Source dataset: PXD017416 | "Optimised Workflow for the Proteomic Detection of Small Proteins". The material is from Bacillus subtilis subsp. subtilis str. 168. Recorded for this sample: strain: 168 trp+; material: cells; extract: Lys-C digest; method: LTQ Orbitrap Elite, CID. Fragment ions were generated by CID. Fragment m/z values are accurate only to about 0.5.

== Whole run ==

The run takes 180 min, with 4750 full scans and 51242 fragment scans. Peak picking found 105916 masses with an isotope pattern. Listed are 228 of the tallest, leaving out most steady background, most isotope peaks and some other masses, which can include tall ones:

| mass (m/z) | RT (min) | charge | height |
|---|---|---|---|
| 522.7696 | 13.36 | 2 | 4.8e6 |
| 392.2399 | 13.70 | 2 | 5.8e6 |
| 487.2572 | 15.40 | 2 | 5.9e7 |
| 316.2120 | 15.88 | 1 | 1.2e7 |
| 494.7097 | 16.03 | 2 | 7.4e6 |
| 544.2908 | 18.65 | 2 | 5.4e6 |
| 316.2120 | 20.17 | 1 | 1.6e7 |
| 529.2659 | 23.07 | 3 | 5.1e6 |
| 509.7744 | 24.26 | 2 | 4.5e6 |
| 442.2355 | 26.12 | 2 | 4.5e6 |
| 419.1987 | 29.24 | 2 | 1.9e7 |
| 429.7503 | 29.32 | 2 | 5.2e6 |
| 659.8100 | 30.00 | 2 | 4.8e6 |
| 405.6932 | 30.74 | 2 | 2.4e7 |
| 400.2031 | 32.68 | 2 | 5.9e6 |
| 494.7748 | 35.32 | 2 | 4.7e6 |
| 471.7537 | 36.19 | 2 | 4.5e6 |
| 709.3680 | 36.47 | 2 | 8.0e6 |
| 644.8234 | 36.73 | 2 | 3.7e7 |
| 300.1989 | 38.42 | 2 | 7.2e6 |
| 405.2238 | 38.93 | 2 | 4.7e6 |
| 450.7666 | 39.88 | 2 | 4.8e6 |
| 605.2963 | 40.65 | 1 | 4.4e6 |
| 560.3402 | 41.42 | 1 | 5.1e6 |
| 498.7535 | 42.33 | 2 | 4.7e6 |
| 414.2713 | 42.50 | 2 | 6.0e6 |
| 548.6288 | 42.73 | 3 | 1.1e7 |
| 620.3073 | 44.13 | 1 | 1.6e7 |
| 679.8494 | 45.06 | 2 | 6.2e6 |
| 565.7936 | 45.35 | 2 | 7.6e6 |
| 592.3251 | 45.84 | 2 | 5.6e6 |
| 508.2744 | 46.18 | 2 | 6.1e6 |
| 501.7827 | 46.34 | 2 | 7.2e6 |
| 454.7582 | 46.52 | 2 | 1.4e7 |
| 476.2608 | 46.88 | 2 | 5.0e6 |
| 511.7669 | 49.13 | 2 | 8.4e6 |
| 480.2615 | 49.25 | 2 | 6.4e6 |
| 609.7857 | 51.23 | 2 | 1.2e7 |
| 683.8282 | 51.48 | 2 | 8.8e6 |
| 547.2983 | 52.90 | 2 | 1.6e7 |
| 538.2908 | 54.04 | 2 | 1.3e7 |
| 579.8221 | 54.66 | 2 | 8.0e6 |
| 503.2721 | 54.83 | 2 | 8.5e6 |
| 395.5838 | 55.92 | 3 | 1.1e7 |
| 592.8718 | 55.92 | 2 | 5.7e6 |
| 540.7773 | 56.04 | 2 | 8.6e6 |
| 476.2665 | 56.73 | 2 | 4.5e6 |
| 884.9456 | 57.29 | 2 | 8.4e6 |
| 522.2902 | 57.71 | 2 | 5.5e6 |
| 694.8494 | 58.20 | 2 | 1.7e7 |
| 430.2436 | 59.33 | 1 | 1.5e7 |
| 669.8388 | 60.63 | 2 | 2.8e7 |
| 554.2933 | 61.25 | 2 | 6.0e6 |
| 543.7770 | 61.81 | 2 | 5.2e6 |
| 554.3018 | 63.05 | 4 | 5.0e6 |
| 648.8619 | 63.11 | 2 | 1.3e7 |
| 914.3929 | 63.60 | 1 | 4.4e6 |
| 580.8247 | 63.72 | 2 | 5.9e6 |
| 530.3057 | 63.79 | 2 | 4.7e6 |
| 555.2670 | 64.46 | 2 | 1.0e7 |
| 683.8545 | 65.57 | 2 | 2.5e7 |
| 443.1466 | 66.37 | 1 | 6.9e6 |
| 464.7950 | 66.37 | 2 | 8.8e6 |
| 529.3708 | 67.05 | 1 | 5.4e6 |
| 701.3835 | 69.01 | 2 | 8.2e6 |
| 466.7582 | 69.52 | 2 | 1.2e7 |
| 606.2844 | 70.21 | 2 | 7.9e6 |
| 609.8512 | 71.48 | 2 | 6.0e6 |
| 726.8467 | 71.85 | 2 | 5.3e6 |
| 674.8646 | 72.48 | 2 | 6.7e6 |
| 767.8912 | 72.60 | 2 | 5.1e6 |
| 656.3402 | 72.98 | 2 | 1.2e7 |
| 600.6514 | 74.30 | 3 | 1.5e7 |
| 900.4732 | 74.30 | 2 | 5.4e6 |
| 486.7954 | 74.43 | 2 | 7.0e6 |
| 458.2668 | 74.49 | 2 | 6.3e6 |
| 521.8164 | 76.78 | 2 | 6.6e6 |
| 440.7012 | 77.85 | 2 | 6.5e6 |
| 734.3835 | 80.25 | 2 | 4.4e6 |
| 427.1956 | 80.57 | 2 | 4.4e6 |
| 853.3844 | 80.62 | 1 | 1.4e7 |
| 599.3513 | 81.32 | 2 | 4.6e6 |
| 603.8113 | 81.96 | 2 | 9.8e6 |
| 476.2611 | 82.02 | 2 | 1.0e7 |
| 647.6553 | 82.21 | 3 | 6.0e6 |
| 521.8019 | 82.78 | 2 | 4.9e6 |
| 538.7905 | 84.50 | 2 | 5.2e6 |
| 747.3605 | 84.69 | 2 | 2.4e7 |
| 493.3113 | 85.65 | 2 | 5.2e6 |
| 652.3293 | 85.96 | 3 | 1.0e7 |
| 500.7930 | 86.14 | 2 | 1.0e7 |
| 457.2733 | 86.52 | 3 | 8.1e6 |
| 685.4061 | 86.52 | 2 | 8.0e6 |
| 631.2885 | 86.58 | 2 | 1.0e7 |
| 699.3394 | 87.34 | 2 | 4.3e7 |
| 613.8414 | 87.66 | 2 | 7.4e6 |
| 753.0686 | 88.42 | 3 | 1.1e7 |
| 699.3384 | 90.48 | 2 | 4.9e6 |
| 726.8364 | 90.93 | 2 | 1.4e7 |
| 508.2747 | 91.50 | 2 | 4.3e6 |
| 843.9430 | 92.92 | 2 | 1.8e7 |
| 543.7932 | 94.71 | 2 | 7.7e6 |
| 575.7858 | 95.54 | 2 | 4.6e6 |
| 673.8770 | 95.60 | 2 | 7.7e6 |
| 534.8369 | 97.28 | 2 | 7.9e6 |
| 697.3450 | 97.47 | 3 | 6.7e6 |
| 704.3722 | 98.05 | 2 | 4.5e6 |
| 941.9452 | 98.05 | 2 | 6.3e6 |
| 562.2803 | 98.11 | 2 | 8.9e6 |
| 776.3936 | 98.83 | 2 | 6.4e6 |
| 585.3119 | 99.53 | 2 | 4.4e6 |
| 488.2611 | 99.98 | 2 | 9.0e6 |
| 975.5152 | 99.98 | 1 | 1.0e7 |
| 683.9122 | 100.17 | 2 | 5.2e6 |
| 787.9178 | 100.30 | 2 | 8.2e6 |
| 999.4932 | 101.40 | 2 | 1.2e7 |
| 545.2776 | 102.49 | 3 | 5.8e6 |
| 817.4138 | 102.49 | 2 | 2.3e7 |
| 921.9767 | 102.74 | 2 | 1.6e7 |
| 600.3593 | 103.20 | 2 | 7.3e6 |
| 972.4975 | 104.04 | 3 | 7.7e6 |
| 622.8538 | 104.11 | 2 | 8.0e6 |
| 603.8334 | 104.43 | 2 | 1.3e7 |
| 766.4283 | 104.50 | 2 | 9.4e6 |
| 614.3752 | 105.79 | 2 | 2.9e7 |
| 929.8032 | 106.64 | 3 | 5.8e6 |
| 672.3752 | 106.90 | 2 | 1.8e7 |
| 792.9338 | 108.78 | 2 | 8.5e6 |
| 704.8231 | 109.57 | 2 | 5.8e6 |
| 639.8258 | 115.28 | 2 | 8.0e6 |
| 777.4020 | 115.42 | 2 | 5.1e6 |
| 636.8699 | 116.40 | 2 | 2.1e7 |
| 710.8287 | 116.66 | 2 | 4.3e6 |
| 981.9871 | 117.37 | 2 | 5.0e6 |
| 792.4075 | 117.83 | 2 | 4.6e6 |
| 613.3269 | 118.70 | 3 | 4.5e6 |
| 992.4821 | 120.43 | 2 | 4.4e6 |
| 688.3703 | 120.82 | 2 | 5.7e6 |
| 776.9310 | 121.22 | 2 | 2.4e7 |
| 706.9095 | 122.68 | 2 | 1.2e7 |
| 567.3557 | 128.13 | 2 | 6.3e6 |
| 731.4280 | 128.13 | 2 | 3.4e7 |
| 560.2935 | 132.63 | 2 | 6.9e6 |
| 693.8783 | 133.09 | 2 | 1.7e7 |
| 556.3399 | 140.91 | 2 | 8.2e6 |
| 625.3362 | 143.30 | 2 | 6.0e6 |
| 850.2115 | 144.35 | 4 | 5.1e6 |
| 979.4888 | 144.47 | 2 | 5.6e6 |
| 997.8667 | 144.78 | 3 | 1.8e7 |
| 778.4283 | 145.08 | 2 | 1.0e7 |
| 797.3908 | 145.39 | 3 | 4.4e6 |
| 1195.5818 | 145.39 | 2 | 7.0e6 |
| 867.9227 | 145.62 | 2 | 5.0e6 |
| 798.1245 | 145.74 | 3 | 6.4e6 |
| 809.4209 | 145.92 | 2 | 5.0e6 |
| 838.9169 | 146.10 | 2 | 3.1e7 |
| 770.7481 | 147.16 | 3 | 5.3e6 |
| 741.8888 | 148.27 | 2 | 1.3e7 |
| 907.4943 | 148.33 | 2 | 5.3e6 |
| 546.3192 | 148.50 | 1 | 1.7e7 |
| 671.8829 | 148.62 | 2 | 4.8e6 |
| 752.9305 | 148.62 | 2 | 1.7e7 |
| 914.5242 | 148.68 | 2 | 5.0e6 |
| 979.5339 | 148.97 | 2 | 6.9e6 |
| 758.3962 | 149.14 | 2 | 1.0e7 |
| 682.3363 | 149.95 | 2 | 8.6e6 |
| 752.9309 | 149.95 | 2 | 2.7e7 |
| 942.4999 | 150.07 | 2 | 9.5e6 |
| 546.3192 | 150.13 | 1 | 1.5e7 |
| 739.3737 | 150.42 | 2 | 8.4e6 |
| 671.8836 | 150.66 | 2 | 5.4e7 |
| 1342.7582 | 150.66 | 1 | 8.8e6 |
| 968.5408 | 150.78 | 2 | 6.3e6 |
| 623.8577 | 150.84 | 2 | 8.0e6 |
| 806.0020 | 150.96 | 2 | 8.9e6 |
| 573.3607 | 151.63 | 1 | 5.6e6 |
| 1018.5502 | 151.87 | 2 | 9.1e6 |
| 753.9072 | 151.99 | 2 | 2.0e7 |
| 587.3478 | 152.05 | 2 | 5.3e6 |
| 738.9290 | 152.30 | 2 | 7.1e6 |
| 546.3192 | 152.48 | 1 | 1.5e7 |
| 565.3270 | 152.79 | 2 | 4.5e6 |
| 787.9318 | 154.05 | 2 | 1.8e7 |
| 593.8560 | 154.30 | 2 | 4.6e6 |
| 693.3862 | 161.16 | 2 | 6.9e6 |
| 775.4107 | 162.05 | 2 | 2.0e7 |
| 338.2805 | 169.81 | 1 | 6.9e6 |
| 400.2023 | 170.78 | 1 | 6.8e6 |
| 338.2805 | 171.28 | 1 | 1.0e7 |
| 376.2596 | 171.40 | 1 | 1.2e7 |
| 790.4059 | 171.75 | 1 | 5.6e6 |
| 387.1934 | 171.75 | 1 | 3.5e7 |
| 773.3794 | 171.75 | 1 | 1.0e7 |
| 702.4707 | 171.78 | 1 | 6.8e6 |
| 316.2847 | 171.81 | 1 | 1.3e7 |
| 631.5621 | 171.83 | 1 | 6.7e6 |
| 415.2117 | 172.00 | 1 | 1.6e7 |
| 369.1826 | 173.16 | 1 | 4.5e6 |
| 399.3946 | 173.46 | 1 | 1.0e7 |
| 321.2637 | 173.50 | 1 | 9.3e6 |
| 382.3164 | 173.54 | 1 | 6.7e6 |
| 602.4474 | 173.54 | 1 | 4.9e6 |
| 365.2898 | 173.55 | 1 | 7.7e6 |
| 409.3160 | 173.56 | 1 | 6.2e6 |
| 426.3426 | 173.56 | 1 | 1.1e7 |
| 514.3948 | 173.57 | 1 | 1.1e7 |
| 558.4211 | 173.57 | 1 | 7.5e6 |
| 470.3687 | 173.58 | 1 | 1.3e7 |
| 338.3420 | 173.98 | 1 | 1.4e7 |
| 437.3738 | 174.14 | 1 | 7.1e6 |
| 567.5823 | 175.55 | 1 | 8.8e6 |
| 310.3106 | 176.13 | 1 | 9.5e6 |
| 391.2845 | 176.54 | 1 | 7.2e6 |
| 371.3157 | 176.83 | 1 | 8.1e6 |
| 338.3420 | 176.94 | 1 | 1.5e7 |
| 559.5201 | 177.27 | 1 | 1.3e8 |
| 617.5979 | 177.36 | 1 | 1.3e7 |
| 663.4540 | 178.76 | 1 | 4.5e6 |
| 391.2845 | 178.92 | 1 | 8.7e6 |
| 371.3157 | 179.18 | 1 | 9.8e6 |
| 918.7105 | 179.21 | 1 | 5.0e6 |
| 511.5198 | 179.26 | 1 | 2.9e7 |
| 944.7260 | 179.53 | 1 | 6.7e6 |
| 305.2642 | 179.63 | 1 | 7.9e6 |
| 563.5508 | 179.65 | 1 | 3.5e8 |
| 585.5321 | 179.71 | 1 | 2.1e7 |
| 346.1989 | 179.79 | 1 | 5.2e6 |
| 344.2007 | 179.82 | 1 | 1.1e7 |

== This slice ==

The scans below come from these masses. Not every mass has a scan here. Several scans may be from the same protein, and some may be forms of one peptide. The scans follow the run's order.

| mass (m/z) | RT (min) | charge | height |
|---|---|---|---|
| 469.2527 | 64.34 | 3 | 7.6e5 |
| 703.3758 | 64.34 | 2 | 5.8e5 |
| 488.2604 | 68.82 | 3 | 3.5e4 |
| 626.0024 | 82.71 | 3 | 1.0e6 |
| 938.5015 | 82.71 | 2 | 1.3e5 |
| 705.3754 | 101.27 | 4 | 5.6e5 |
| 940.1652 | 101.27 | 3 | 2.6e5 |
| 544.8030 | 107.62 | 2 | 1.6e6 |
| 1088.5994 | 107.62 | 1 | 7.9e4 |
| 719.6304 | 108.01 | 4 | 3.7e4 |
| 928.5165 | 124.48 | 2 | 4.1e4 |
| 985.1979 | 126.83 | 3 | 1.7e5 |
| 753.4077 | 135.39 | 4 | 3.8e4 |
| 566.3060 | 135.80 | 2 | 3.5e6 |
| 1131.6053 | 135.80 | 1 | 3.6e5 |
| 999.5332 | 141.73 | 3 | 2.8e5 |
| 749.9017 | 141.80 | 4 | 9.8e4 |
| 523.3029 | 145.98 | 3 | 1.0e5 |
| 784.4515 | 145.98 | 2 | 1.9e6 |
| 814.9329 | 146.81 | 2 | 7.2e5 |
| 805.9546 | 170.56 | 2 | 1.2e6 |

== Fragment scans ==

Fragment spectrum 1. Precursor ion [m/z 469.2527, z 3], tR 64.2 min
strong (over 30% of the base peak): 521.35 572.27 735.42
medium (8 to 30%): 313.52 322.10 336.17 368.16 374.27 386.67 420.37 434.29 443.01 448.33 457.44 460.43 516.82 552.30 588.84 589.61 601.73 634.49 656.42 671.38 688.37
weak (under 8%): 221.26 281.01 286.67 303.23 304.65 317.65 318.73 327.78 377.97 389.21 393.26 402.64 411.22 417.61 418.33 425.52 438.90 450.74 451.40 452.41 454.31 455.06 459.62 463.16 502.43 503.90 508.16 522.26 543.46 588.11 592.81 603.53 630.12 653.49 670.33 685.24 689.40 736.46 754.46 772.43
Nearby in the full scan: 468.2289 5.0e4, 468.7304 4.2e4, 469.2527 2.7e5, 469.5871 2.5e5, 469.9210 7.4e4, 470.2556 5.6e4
Peak assignments: y3 at 303.23, y4 at 374.27, y5 at 521.35, y6 at 634.49, y7 at 735.42, y7^2+ at 368.16, b5 at 572.27, b6 at 671.38, b6^2+ at 336.17, b7 at 772.43, b7^2+ at 386.67, b9^2+ at 516.82, b11^2+ at 601.73, b8-H2O^2+ at 434.29, y5 iso1 at 522.26, y7 iso1 at 736.46
Best match: REGNDVTLFAVGK
Confidence in the match: firm, 99%

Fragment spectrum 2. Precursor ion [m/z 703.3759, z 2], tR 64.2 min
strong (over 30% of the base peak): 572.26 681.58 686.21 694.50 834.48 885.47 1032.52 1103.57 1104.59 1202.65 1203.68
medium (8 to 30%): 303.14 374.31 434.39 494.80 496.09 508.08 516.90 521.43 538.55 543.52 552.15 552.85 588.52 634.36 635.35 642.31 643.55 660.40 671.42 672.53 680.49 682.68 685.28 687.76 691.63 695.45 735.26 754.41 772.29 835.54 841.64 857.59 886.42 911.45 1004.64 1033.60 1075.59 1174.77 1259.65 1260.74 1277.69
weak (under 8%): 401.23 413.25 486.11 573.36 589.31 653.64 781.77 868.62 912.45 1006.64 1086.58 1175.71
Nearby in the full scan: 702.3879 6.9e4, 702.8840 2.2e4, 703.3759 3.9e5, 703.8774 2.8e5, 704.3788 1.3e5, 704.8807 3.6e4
The same neutral mass as scan 1, in a different charge state and at about the same time. Shared peaks include that scan's b5, b6, b7, b9^2+, y3, y4, y5 and y6.
Peak assignments: y3 at 303.14, y4 at 374.31, y5 at 521.43, y6 at 634.36, y8 at 834.48, b5 at 572.26, b6 at 671.42, b7 at 772.29, b8 at 885.47, b9 at 1032.52, b9^2+ at 516.90, b10 at 1103.57, b11 at 1202.65, b12 at 1259.65, b7-H2O at 754.41, b8-NH3 at 868.62, b10-NH3 at 1086.58, a10 at 1075.59, parent-H2O^2+ at 694.50, b5 iso1 at 573.36, y8 iso1 at 835.54, b8 iso1 at 886.42, b9 iso1 at 1033.60, b10 iso1 at 1104.59, b11 iso1 at 1203.68, b12 iso1 at 1260.74
Best match: REGNDVTLFAVGK
Confidence in the match: firm, 99%

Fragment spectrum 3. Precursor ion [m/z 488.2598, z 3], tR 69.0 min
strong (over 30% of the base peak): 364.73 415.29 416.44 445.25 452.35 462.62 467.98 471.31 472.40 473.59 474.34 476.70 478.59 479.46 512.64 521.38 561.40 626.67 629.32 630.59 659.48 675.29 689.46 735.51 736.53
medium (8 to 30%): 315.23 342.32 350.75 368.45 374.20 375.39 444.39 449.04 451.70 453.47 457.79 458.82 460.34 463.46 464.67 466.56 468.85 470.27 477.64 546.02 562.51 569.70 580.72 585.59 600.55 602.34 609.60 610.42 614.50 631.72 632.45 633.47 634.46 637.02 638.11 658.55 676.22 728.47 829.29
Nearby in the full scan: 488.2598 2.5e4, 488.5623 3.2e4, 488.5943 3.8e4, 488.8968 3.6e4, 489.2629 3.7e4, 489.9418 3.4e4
Compared with scan 2, the neutral mass is about 57.02 Da heavier. Shared peaks include that scan's y4, y5 and y6. Moved by the same mass: that scan's b5 to 629.32, b6 to 728.47, b7 to 829.29.
Peak assignments: y4 at 374.20, y5 at 521.38, y6 at 634.46, y7 at 735.51, y7^2+ at 368.45, b5 at 629.32, b6 at 728.47, b6^2+ at 364.73, b7 at 829.29, b7^2+ at 415.29, b11^2+ at 630.59, a2 or b5^2+ at 315.23, y7 iso1 at 736.53
Best match: [Carbamidomethyl]-REGNDVTLFAVGK
Confidence in the match: fair, 65%

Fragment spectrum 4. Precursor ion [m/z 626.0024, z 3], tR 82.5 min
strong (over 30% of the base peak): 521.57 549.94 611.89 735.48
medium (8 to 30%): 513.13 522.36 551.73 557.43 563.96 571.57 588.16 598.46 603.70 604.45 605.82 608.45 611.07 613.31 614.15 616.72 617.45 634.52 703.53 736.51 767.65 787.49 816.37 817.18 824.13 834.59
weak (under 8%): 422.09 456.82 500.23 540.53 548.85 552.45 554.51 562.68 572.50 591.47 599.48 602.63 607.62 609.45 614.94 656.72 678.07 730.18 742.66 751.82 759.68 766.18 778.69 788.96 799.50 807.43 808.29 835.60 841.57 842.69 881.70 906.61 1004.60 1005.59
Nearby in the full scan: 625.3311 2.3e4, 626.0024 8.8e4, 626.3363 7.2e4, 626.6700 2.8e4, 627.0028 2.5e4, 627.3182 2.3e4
Compared with scan 2, this peptide measures about 470.25 Da heavier. Recurring here: that scan's y5, y6 and y8.
Peak assignments: y5 at 521.57, y6 at 634.52, y7 at 735.48, y8 at 834.59, y13^2+ at 703.53, y14^2+ at 767.65, y15^2+ at 824.13, y15^3+ at 549.94, y16^2+ at 881.70, b10^2+ at 571.57, b14^2+ at 787.49, y6-NH3 at 617.45, y7 iso1 at 736.51, y8 iso1 at 835.60
Best match: [Carbamyl]-ADIKREGNDVTLFAVGK
Confidence in the match: fair, 75%
Alternatives: ADIK[Carbamyl]REGNDVTLFAVGK (speculative, 5%)
These differ only in where the modification sits.

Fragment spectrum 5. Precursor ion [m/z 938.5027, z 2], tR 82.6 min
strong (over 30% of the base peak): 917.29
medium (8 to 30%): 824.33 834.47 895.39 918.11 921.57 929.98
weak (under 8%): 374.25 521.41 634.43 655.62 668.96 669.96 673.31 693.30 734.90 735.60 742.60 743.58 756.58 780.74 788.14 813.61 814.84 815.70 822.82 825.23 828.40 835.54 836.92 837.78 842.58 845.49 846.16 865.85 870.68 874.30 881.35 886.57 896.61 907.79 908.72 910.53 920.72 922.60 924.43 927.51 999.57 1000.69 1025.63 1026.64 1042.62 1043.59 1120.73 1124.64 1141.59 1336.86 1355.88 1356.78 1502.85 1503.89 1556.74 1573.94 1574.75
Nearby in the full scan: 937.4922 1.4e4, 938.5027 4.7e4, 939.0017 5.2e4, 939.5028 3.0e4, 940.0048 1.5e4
Against scan 2, the neutral mass is about 470.25 Da heavier. The peaks in common include scan 2's y5 and y8. Shifted by that mass: scan 2's b5 to 1042.62 (b9 here), b6 to 1141.59 (b10 here), b8 to 1355.88 (b12 here), b9 to 1502.85 (b13 here), b10 to 1573.94 (b14 here).
Peak assignments: y5 at 521.41, y7 at 735.60, y8 at 834.47, y15^2+ at 824.33, b6 at 756.58, b8 at 927.51, b9 at 1042.62, b10 at 1141.59, b12 at 1355.88, b13 at 1502.85, b14 at 1573.94, b9-NH3 at 1025.63, y8 iso1 at 835.54, b9 iso1 at 1043.59, b12 iso1 at 1356.78, b13 iso1 at 1503.89
Best match: [Carbamyl]-ADIKREGNDVTLFAVGK
Confidence in the match: fair, 75%
Alternatives: ADIK[Carbamyl]REGNDVTLFAVGK (speculative, 10%)
These differ only in where the modification sits.

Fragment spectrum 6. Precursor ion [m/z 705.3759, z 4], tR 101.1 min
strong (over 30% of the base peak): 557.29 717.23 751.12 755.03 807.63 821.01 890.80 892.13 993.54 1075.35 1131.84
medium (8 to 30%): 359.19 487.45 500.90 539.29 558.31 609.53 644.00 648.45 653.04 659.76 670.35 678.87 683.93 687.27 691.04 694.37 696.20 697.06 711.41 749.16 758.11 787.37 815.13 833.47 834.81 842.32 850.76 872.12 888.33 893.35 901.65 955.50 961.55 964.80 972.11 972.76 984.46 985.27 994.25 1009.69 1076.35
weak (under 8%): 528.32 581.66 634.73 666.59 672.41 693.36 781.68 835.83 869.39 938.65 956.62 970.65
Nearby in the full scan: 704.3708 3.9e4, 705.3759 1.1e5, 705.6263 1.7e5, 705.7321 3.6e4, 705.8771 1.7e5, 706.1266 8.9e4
Peak assignments: y3 at 359.19, y5 at 557.29, y6 at 670.35, y7 at 833.47, y8 at 961.55, y13^2+ at 758.11, y23^3+ at 850.76, b9^2+ at 487.45, b11^2+ at 609.53, b12^2+ at 653.04, b14^2+ at 751.12, b15^2+ at 807.63, b16^2+ at 872.12, b16^3+ at 581.66, b18^2+ at 993.54, b19^2+ at 1075.35, b19^3+ at 717.23, b20^2+ at 1131.84, b22^3+ at 821.01, b9-H2O at 955.50, b12-H2O^2+ at 644.00, b5 or y5-H2O at 539.29, y5 iso1 at 558.31
Best match: RITAPHTPVPFSPVLEDQYLPTPDK
Confidence in the match: firm, 99%

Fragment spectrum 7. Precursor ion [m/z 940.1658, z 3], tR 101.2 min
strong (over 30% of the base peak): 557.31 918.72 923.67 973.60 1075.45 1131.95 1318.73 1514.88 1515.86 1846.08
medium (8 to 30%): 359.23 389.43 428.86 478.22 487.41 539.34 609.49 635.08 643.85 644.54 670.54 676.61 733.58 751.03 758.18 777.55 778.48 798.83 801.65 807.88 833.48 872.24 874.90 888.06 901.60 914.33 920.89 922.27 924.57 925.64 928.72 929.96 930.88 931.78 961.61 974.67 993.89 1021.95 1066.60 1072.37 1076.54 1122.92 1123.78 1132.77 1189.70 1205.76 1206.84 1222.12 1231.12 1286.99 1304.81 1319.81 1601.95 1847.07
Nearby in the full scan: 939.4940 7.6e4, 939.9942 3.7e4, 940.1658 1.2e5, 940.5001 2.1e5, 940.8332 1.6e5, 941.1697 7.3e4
Same neutral mass as scan 6, in a different charge state and at about the same time. Shared peaks include scan 6's b19^2+, b20^2+, y3, y5, y6, y7, y8 and y13^2+.
Peak assignments: y3 at 359.23, y5 at 557.31, y6 at 670.54, y7 at 833.48, y8 at 961.61, y10 at 1205.76, y11 at 1318.73, y13 at 1514.88, y13^2+ at 758.18, y14 at 1601.95, y14^2+ at 801.65, y15^2+ at 874.90, y16 at 1846.08, y16^2+ at 923.67, y18^2+ at 1021.95, y19^2+ at 1072.37, b6 at 676.61, b7 at 777.55, b7^2+ at 389.43, b9 at 973.60, b9^2+ at 487.41, b11^2+ at 609.49, b12 at 1304.81, b14^2+ at 751.03, b15^2+ at 807.88, b16^2+ at 872.24, b18^2+ at 993.89, b19^2+ at 1075.45, b20^2+ at 1131.95, b22^2+ at 1231.12, b20-H2O^2+ at 1122.92, b5 or y5-H2O at 539.34, b7 iso1 at 778.48, b9 iso1 at 974.67, y10 iso1 at 1206.84, y11 iso1 at 1319.81, y13 iso1 at 1515.86, y16 iso1 at 1847.07
Best match: RITAPHTPVPFSPVLEDQYLPTPDK
Confidence in the match: firm, 99%

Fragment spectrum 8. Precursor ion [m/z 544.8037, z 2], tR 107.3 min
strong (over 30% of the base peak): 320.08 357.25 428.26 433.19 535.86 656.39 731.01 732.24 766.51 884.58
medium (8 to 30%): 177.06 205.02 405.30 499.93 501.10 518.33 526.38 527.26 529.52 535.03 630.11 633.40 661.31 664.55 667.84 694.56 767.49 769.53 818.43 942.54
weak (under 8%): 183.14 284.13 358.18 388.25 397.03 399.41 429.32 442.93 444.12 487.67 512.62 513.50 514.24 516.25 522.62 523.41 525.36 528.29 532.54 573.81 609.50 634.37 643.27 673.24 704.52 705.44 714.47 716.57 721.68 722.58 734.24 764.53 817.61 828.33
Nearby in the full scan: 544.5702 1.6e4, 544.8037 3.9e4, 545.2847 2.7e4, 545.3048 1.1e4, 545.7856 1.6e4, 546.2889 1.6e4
Peak assignments: y3 at 357.25, y4 at 428.26, y6 at 656.39, y7 at 769.53, y8 at 884.58, y8^2+ at 442.93, y9^2+ at 516.25, b2 at 205.02, b3 at 320.08, b4 at 433.19, b6 at 661.31, b9 at 942.54, y5-H2O at 525.36, y5-NH3 at 526.38, b6-H2O at 643.27, b7-H2O at 714.47, a2 at 177.06, a4 at 405.30, a5 at 518.33, parent-H2O^2+ at 535.86, y3 iso1 at 358.18, y4 iso1 at 429.32
Best match: GFDLLDAPIK
Confidence in the match: firm, 99%

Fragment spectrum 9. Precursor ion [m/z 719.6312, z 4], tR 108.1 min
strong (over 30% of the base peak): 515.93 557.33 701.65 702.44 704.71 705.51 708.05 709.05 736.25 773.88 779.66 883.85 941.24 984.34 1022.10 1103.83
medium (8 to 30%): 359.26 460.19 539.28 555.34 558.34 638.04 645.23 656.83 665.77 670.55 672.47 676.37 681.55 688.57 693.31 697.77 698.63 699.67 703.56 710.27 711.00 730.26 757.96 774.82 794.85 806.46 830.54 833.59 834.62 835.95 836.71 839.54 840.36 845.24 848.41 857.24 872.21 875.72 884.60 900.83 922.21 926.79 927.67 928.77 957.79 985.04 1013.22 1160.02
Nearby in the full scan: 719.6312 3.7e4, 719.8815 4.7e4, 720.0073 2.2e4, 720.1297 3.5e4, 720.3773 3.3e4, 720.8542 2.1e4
Against scan 7, this peptide measures about 57.02 Da heavier. Recurring here: scan 7's y3, y5, y6, y7 and y13^2+. Moved by the same mass, divided by the ion's charge: scan 7's b9^2+ to 515.93, b11^2+ to 638.04, b14^2+ to 779.66, b15^2+ to 835.95, b16^2+ to 900.83.
Peak assignments: y3 at 359.26, y4 at 460.19, y5 at 557.33, y6 at 670.55, y7 at 833.59, y13^2+ at 757.96, b9^2+ at 515.93, b11^2+ at 638.04, b12^2+ at 681.55, b14^2+ at 779.66, b15^2+ at 835.95, b16^2+ at 900.83, b19^2+ at 1103.83, b19^3+ at 736.25, b20^2+ at 1160.02, b20^3+ at 773.88, b12-H2O^2+ at 672.47, a7 or b21^3+ at 806.46, y5 iso1 at 558.34
Best match: [Carbamidomethyl]-RITAPHTPVPFSPVLEDQYLPTPDK
Confidence in the match: fair, 65%
Alternatives: RITAPH[Carbamidomethyl]TPVPFSPVLEDQYLPTPDK (speculative, 10%)
These differ only in where the modification sits.

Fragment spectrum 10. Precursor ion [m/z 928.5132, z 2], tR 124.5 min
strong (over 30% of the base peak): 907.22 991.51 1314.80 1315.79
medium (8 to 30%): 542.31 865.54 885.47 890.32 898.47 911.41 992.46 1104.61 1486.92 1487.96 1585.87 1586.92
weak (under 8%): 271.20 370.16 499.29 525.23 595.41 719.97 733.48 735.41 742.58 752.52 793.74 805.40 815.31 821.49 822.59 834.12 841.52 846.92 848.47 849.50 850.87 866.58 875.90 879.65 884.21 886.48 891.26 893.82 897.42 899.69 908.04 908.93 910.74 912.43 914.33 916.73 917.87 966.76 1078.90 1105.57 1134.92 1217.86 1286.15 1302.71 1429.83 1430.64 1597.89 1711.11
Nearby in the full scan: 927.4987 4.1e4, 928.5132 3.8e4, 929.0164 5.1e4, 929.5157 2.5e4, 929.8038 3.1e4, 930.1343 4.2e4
Peak assignments: y7 at 890.32, y8 at 991.51, y9 at 1104.61, y11 at 1314.80, y12 at 1429.83, y13 at 1486.92, y14 at 1585.87, b2 at 271.20, b3 at 370.16, b5 at 542.31, b7 at 752.52, b8 at 865.54, b5-NH3 at 525.23, b7-NH3 at 735.41, b8-NH3 at 848.47, b8-NH3 iso1 at 849.50, b8 iso1 at 866.58, y7 iso1 at 891.26, y8 iso1 at 992.46, y9 iso1 at 1105.57, y11 iso1 at 1315.79, y12 iso1 at 1430.64, y13 iso1 at 1487.96, y14 iso1 at 1586.92
Best match: [Carbamyl]-VKVGDPLITC[Carbamidomethyl]DLELIK
Confidence in the match: tentative, 50%
Alternatives: VK[Carbamyl]VGDPLITC[Carbamidomethyl]DLELIK (speculative, 35%)
These differ only in where the modification sits.

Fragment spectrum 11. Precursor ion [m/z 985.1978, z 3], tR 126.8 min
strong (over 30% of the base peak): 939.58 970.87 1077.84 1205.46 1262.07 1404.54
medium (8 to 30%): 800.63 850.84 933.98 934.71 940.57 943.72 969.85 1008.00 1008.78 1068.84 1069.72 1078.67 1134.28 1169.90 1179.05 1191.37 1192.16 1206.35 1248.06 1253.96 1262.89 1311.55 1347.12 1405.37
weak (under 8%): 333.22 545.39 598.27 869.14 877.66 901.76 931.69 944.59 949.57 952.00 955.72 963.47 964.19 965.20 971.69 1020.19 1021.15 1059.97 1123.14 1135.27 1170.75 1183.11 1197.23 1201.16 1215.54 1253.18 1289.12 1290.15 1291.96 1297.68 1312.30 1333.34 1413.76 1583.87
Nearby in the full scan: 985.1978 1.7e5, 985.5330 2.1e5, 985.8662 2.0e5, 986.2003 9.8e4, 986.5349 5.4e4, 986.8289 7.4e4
Peak assignments: y3 at 333.22, y5 at 545.39, y8 at 800.63, y16^2+ at 850.84, y18^2+ at 943.72, y19^2+ at 1008.00, y22^2+ at 1179.05, y24^2+ at 1291.96, b8 at 939.58, b11 at 1253.96, b15^2+ at 877.66, b16^2+ at 933.98, b17^2+ at 969.85, b18^2+ at 1020.19, b19^2+ at 1077.84, b20^2+ at 1134.28, b22^2+ at 1205.46, b23^2+ at 1262.07, b24^2+ at 1311.55, b25^2+ at 1347.12, b26^2+ at 1404.54, b9 or b19-H2O^2+ at 1068.84, b21^2+ or y22-H2O^2+ at 1169.90, b8 iso1 at 940.57
Best match: TNRLIIIDEANPRC[Carbamidomethyl]SIATDIAALVADK
Confidence in the match: tentative, 50%
Alternatives: TNRLIIIDEANPRC[Carbamidomethyl]SIATDIAAIVADK (tentative, 50%)
These differ only by I and L, which have the same mass.

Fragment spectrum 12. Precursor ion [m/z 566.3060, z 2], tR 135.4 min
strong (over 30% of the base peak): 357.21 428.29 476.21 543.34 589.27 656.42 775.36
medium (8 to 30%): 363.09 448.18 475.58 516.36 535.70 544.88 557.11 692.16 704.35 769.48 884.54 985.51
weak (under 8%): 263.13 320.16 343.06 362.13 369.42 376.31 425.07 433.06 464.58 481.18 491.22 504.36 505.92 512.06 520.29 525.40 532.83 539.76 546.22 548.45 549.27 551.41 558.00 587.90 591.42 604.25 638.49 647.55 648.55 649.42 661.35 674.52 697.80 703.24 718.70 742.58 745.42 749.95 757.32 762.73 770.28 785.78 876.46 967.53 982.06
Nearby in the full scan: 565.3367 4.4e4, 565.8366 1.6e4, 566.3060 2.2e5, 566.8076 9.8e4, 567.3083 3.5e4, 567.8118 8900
Relative to scan 8, the neutral mass is about 43.00 Da heavier. The peaks in common include that scan's y3, y4, y6, y7, y8 and y9^2+. Shifted by that mass: scan 8's b3 to 363.09, b4 to 476.21, b6 to 704.35, b9 to 985.51.
Peak assignments: y3 at 357.21, y4 at 428.29, y5 at 543.34, y6 at 656.42, y7 at 769.48, y8 at 884.54, y9^2+ at 516.36, b3 at 363.09, b4 at 476.21, b5 at 589.27, b6 at 704.35, b7 at 775.36, b9 at 985.51, y5-H2O at 525.40, b7-H2O at 757.32, b9-H2O at 967.53, a4 at 448.18, parent-H2O^2+ at 557.11, y7 iso1 at 770.28
Best match: [Carbamyl]-GFDLLDAPIK
Confidence in the match: good, 90%

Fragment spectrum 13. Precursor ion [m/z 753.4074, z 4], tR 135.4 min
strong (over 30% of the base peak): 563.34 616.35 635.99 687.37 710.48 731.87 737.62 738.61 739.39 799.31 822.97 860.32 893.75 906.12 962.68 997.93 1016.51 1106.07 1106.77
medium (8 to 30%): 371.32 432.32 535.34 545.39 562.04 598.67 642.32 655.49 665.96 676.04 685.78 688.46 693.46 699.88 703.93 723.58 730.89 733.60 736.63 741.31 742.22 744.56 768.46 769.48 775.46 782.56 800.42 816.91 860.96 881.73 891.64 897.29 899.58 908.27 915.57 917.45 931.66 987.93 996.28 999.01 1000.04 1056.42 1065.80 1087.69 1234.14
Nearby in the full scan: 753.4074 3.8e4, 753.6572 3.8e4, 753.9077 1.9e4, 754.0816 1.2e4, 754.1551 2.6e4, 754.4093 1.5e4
Peak assignments: y4 at 432.32, y5 at 545.39, y6 at 616.35, y7 at 687.37, y9 at 915.57, y10 at 1016.51, y11 at 1087.69, y17^2+ at 908.27, y20^2+ at 1065.80, b5 at 655.49, b6 at 768.46, b7 at 881.73, b9^2+ at 563.34, b15^2+ at 906.12, b16^2+ at 962.68, b16^3+ at 642.32, b17^2+ at 997.93, b17^3+ at 665.96, b19^2+ at 1106.07, b21^3+ at 799.31, b22^2+ at 1234.14, b22^3+ at 822.97, b24^3+ at 893.75, b25^3+ at 917.45, b13^2+ or y8-H2O at 782.56, y7 iso1 at 688.46
Best match: [Carbamidomethyl]-TNRLIIIDEANPRC[Carbamidomethyl]SIATDIAALVADK
Confidence in the match: speculative, 35%
Alternatives: [Carbamidomethyl]-TNRLIIIDEANPRC[Carbamidomethyl]SIATDIAAIVADK (speculative, 35%)
These differ only by I and L, which have the same mass.

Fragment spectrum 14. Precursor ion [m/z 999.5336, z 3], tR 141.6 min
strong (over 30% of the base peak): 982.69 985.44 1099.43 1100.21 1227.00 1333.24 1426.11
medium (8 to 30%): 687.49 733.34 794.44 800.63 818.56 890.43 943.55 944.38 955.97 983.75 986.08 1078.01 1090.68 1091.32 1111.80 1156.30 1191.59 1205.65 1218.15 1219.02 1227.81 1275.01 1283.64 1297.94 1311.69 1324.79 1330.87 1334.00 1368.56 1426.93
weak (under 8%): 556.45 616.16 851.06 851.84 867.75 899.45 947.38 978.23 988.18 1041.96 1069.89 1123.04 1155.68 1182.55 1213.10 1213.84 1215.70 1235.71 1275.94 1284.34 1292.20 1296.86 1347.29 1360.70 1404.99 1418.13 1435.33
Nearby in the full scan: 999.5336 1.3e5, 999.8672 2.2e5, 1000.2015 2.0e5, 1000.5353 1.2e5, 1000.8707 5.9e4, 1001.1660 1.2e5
Peak assignments: y7 at 687.49, y8 at 800.63, y16^2+ at 851.06, y18^2+ at 943.55, b8 at 982.69, b9 at 1111.80, b9^2+ at 556.45, b11 at 1296.86, b16^2+ at 955.97, b19^2+ at 1099.43, b19^3+ at 733.34, b20^2+ at 1155.68, b21^2+ at 1191.59, b22^2+ at 1227.00, b25^2+ at 1368.56, b26^2+ at 1426.11, b8 iso1 at 983.75
Best match: [Carbamyl]-TNRLIIIDEANPRC[Carbamidomethyl]SIATDIAALVADK
Confidence in the match: speculative, 35%
Alternatives: [Carbamyl]-TNRLIIIDEANPRC[Carbamidomethyl]SIATDIAAIVADK (speculative, 35%)
These differ only by I and L, which have the same mass.

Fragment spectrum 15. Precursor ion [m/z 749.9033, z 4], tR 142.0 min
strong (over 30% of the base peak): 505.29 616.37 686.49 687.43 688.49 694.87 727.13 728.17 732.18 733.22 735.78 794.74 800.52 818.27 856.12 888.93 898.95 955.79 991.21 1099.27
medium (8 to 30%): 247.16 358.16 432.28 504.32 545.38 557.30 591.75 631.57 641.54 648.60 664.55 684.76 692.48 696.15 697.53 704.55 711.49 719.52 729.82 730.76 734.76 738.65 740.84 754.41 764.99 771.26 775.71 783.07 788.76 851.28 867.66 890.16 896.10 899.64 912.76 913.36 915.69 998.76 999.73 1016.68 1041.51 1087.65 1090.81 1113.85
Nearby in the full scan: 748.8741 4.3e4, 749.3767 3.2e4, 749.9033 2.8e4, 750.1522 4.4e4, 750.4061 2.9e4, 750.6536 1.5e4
Peak assignments: y4 at 432.28, y5 at 545.38, y6 at 616.37, y8 at 800.52, y9 at 915.69, y10 at 1016.68, y11 at 1087.65, y16^2+ at 851.28, b5 at 641.54, b6 at 754.41, b7 at 867.66, b12^2+ at 697.53, b13^2+ at 775.71, b15^2+ at 898.95, b16^2+ at 955.79, b17^2+ at 991.21, b18^2+ at 1041.51, b18^3+ at 694.87, b19^2+ at 1099.27, b19^3+ at 733.22, b21^3+ at 794.74, b22^3+ at 818.27, b24^3+ at 888.93, b25^3+ at 912.76
Best match: [Carbamyl]-TNRLIIIDEANPRC[Carbamidomethyl]SIATDIAALVADK
Confidence in the match: tentative, 40%
Alternatives: [Carbamyl]-TNRLIIIDEANPRC[Carbamidomethyl]SIATDIAAIVADK (tentative, 40%)
These differ only by I and L, which have the same mass.

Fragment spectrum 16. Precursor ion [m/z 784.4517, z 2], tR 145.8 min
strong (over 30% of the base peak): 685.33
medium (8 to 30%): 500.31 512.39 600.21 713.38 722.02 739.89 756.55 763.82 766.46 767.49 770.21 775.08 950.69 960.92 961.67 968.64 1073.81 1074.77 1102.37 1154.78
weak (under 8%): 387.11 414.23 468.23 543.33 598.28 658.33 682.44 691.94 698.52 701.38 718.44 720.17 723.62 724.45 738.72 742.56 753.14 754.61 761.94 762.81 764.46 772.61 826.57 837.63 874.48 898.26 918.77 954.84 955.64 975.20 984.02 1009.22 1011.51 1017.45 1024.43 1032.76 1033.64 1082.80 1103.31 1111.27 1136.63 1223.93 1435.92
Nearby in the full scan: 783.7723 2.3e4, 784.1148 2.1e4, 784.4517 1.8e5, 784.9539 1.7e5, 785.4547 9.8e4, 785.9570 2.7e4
Peak assignments: y4 at 414.23, y5 at 543.33, y6 at 600.21, y7 at 713.38, y8 at 826.57, y9 at 955.64, b5 at 500.31, b7 at 742.56, b9 at 968.64, b11 at 1154.78, b14 at 1435.92, b8-H2O at 837.63, b9-H2O at 950.69, b11-H2O at 1136.63
Best match: IVSVTLELLGEPALN
Confidence in the match: firm, 99%

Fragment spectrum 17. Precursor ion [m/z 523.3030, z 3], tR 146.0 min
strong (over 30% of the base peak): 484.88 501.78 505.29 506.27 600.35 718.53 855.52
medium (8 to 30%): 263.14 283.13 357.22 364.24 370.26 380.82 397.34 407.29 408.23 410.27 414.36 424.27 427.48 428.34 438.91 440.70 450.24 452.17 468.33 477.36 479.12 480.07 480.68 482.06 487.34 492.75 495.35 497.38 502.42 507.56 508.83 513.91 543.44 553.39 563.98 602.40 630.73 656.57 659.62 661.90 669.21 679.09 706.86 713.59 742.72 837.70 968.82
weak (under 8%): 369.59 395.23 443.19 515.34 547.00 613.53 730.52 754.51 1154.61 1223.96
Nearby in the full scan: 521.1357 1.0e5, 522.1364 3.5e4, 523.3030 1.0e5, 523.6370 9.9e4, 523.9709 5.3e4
Same neutral mass as scan 16, at another charge and at about the same time. The peaks in common include that scan's b7, b9, b11, y4, y5, y6 and y7.
Peak assignments: y4 at 414.36, y5 at 543.44, y6 at 600.35, y7 at 713.59, b6 at 613.53, b7 at 742.72, b8 at 855.52, b8^2+ at 428.34, b9 at 968.82, b9^2+ at 484.88, b11 at 1154.61, b13^2+ at 661.90, b14^2+ at 718.53, y4-NH3 at 397.34
Best match: IVSVTLELLGEPALN
Confidence in the match: good, 90%

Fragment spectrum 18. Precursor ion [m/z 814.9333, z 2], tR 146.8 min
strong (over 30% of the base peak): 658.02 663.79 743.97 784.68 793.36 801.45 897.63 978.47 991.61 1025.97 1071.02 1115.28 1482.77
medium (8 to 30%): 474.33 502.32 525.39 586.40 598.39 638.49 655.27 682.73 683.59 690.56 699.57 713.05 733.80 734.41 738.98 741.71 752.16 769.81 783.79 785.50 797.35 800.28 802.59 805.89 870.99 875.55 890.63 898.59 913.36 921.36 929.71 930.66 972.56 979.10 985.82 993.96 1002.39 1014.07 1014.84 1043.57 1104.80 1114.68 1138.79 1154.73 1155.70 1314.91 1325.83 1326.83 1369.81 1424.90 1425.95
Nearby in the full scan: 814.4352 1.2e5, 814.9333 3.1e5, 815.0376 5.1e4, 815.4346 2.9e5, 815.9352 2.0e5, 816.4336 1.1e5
Peak assignments: y4 at 502.32, y7 at 890.63, y8 at 991.61, y9 at 1104.80, y11 at 1314.91, y11^2+ at 658.02, y13^2+ at 743.97, b5 at 525.39, b6 at 638.49, b12 at 1369.81, b13 at 1482.77, y5-NH3 at 598.39, parent-H2O^2+ at 805.89
Best match: [Carbamyl]-VGDPLITC[Carbamidomethyl]DLELIK
Confidence in the match: good, 85%

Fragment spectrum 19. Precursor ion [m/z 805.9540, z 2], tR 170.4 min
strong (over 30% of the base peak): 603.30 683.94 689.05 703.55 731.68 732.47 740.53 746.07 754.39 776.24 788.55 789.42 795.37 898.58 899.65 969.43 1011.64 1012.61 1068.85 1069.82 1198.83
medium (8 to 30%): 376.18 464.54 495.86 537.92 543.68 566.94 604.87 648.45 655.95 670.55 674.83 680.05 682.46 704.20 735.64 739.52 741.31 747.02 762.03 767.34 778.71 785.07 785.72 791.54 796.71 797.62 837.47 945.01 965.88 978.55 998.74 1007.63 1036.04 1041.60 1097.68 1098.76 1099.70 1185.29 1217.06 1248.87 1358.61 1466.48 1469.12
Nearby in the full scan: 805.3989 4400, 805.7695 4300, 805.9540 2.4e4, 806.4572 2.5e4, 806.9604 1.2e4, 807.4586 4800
Peak assignments: nothing assigned
Best match: unidentified

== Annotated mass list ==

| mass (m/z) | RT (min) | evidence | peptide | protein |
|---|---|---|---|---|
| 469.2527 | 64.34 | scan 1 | REGNDVTLFAVGK | acoB |
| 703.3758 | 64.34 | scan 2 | REGNDVTLFAVGK | acoB |
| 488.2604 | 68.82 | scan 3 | [Carbamidomethyl]-REGNDVTLFAVGK (uncertain) | acoB, if the peptide is right |
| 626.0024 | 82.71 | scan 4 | [Carbamyl]-ADIKREGNDVTLFAVGK (uncertain) | acoB, if the peptide is right |
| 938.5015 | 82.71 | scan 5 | [Carbamyl]-ADIKREGNDVTLFAVGK (site uncertain) | acoB |
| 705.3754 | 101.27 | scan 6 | RITAPHTPVPFSPVLEDQYLPTPDK | acoB |
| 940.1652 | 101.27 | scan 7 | RITAPHTPVPFSPVLEDQYLPTPDK | acoB |
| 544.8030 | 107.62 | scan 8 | GFDLLDAPIK | acoB |
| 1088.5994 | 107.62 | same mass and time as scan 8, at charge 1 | GFDLLDAPIK | acoB |
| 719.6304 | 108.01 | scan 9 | [Carbamidomethyl]-RITAPHTPVPFSPVLEDQYLPTPDK (uncertain) | acoB, if the peptide is right |
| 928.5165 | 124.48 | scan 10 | [Carbamyl]-VKVGDPLITC[Carbamidomethyl]DLELIK (site uncertain) | ptsA |
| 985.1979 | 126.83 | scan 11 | TNRLIIIDEANPRC[Carbamidomethyl]SIATDIAALVADK (I or L uncertain) | acoB |
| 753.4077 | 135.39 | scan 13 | [Carbamidomethyl]-TNRLIIIDEANPRC[Carbamidomethyl]SIATDIAALVADK (only a guess) | acoB, if the peptide is right |
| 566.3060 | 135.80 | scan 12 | [Carbamyl]-GFDLLDAPIK | acoB |
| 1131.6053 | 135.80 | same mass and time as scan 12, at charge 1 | [Carbamyl]-GFDLLDAPIK | acoB |
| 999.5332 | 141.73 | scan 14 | [Carbamyl]-TNRLIIIDEANPRC[Carbamidomethyl]SIATDIAALVADK (only a guess) | acoB, if the peptide is right |
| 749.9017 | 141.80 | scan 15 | [Carbamyl]-TNRLIIIDEANPRC[Carbamidomethyl]SIATDIAALVADK (I or L uncertain) | acoB |
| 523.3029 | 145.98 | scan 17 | IVSVTLELLGEPALN | acoB |
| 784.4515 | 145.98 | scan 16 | IVSVTLELLGEPALN | acoB |
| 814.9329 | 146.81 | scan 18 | [Carbamyl]-VGDPLITC[Carbamidomethyl]DLELIK | ptsA |
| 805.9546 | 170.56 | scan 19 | no label | - |

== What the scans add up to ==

- Scans 1, 2, 5, 6, 7, 8, 11, 12, 15, 16 and 17: 6 peptides of Acetoin:2,6-dichlorophenolindophenol oxidoreductase subunit beta (acoB, O34591). These scans cover residues 208-224 and 266-342 of its 342 residues. Scans 3, 4, 9, 13 and 14 may belong here too.
- Scans 10 and 18: 2 peptides of Phosphotransferase enzyme IIA component PtsA (ptsA, P50829). These scans cover residues 111-126 of its 168 residues.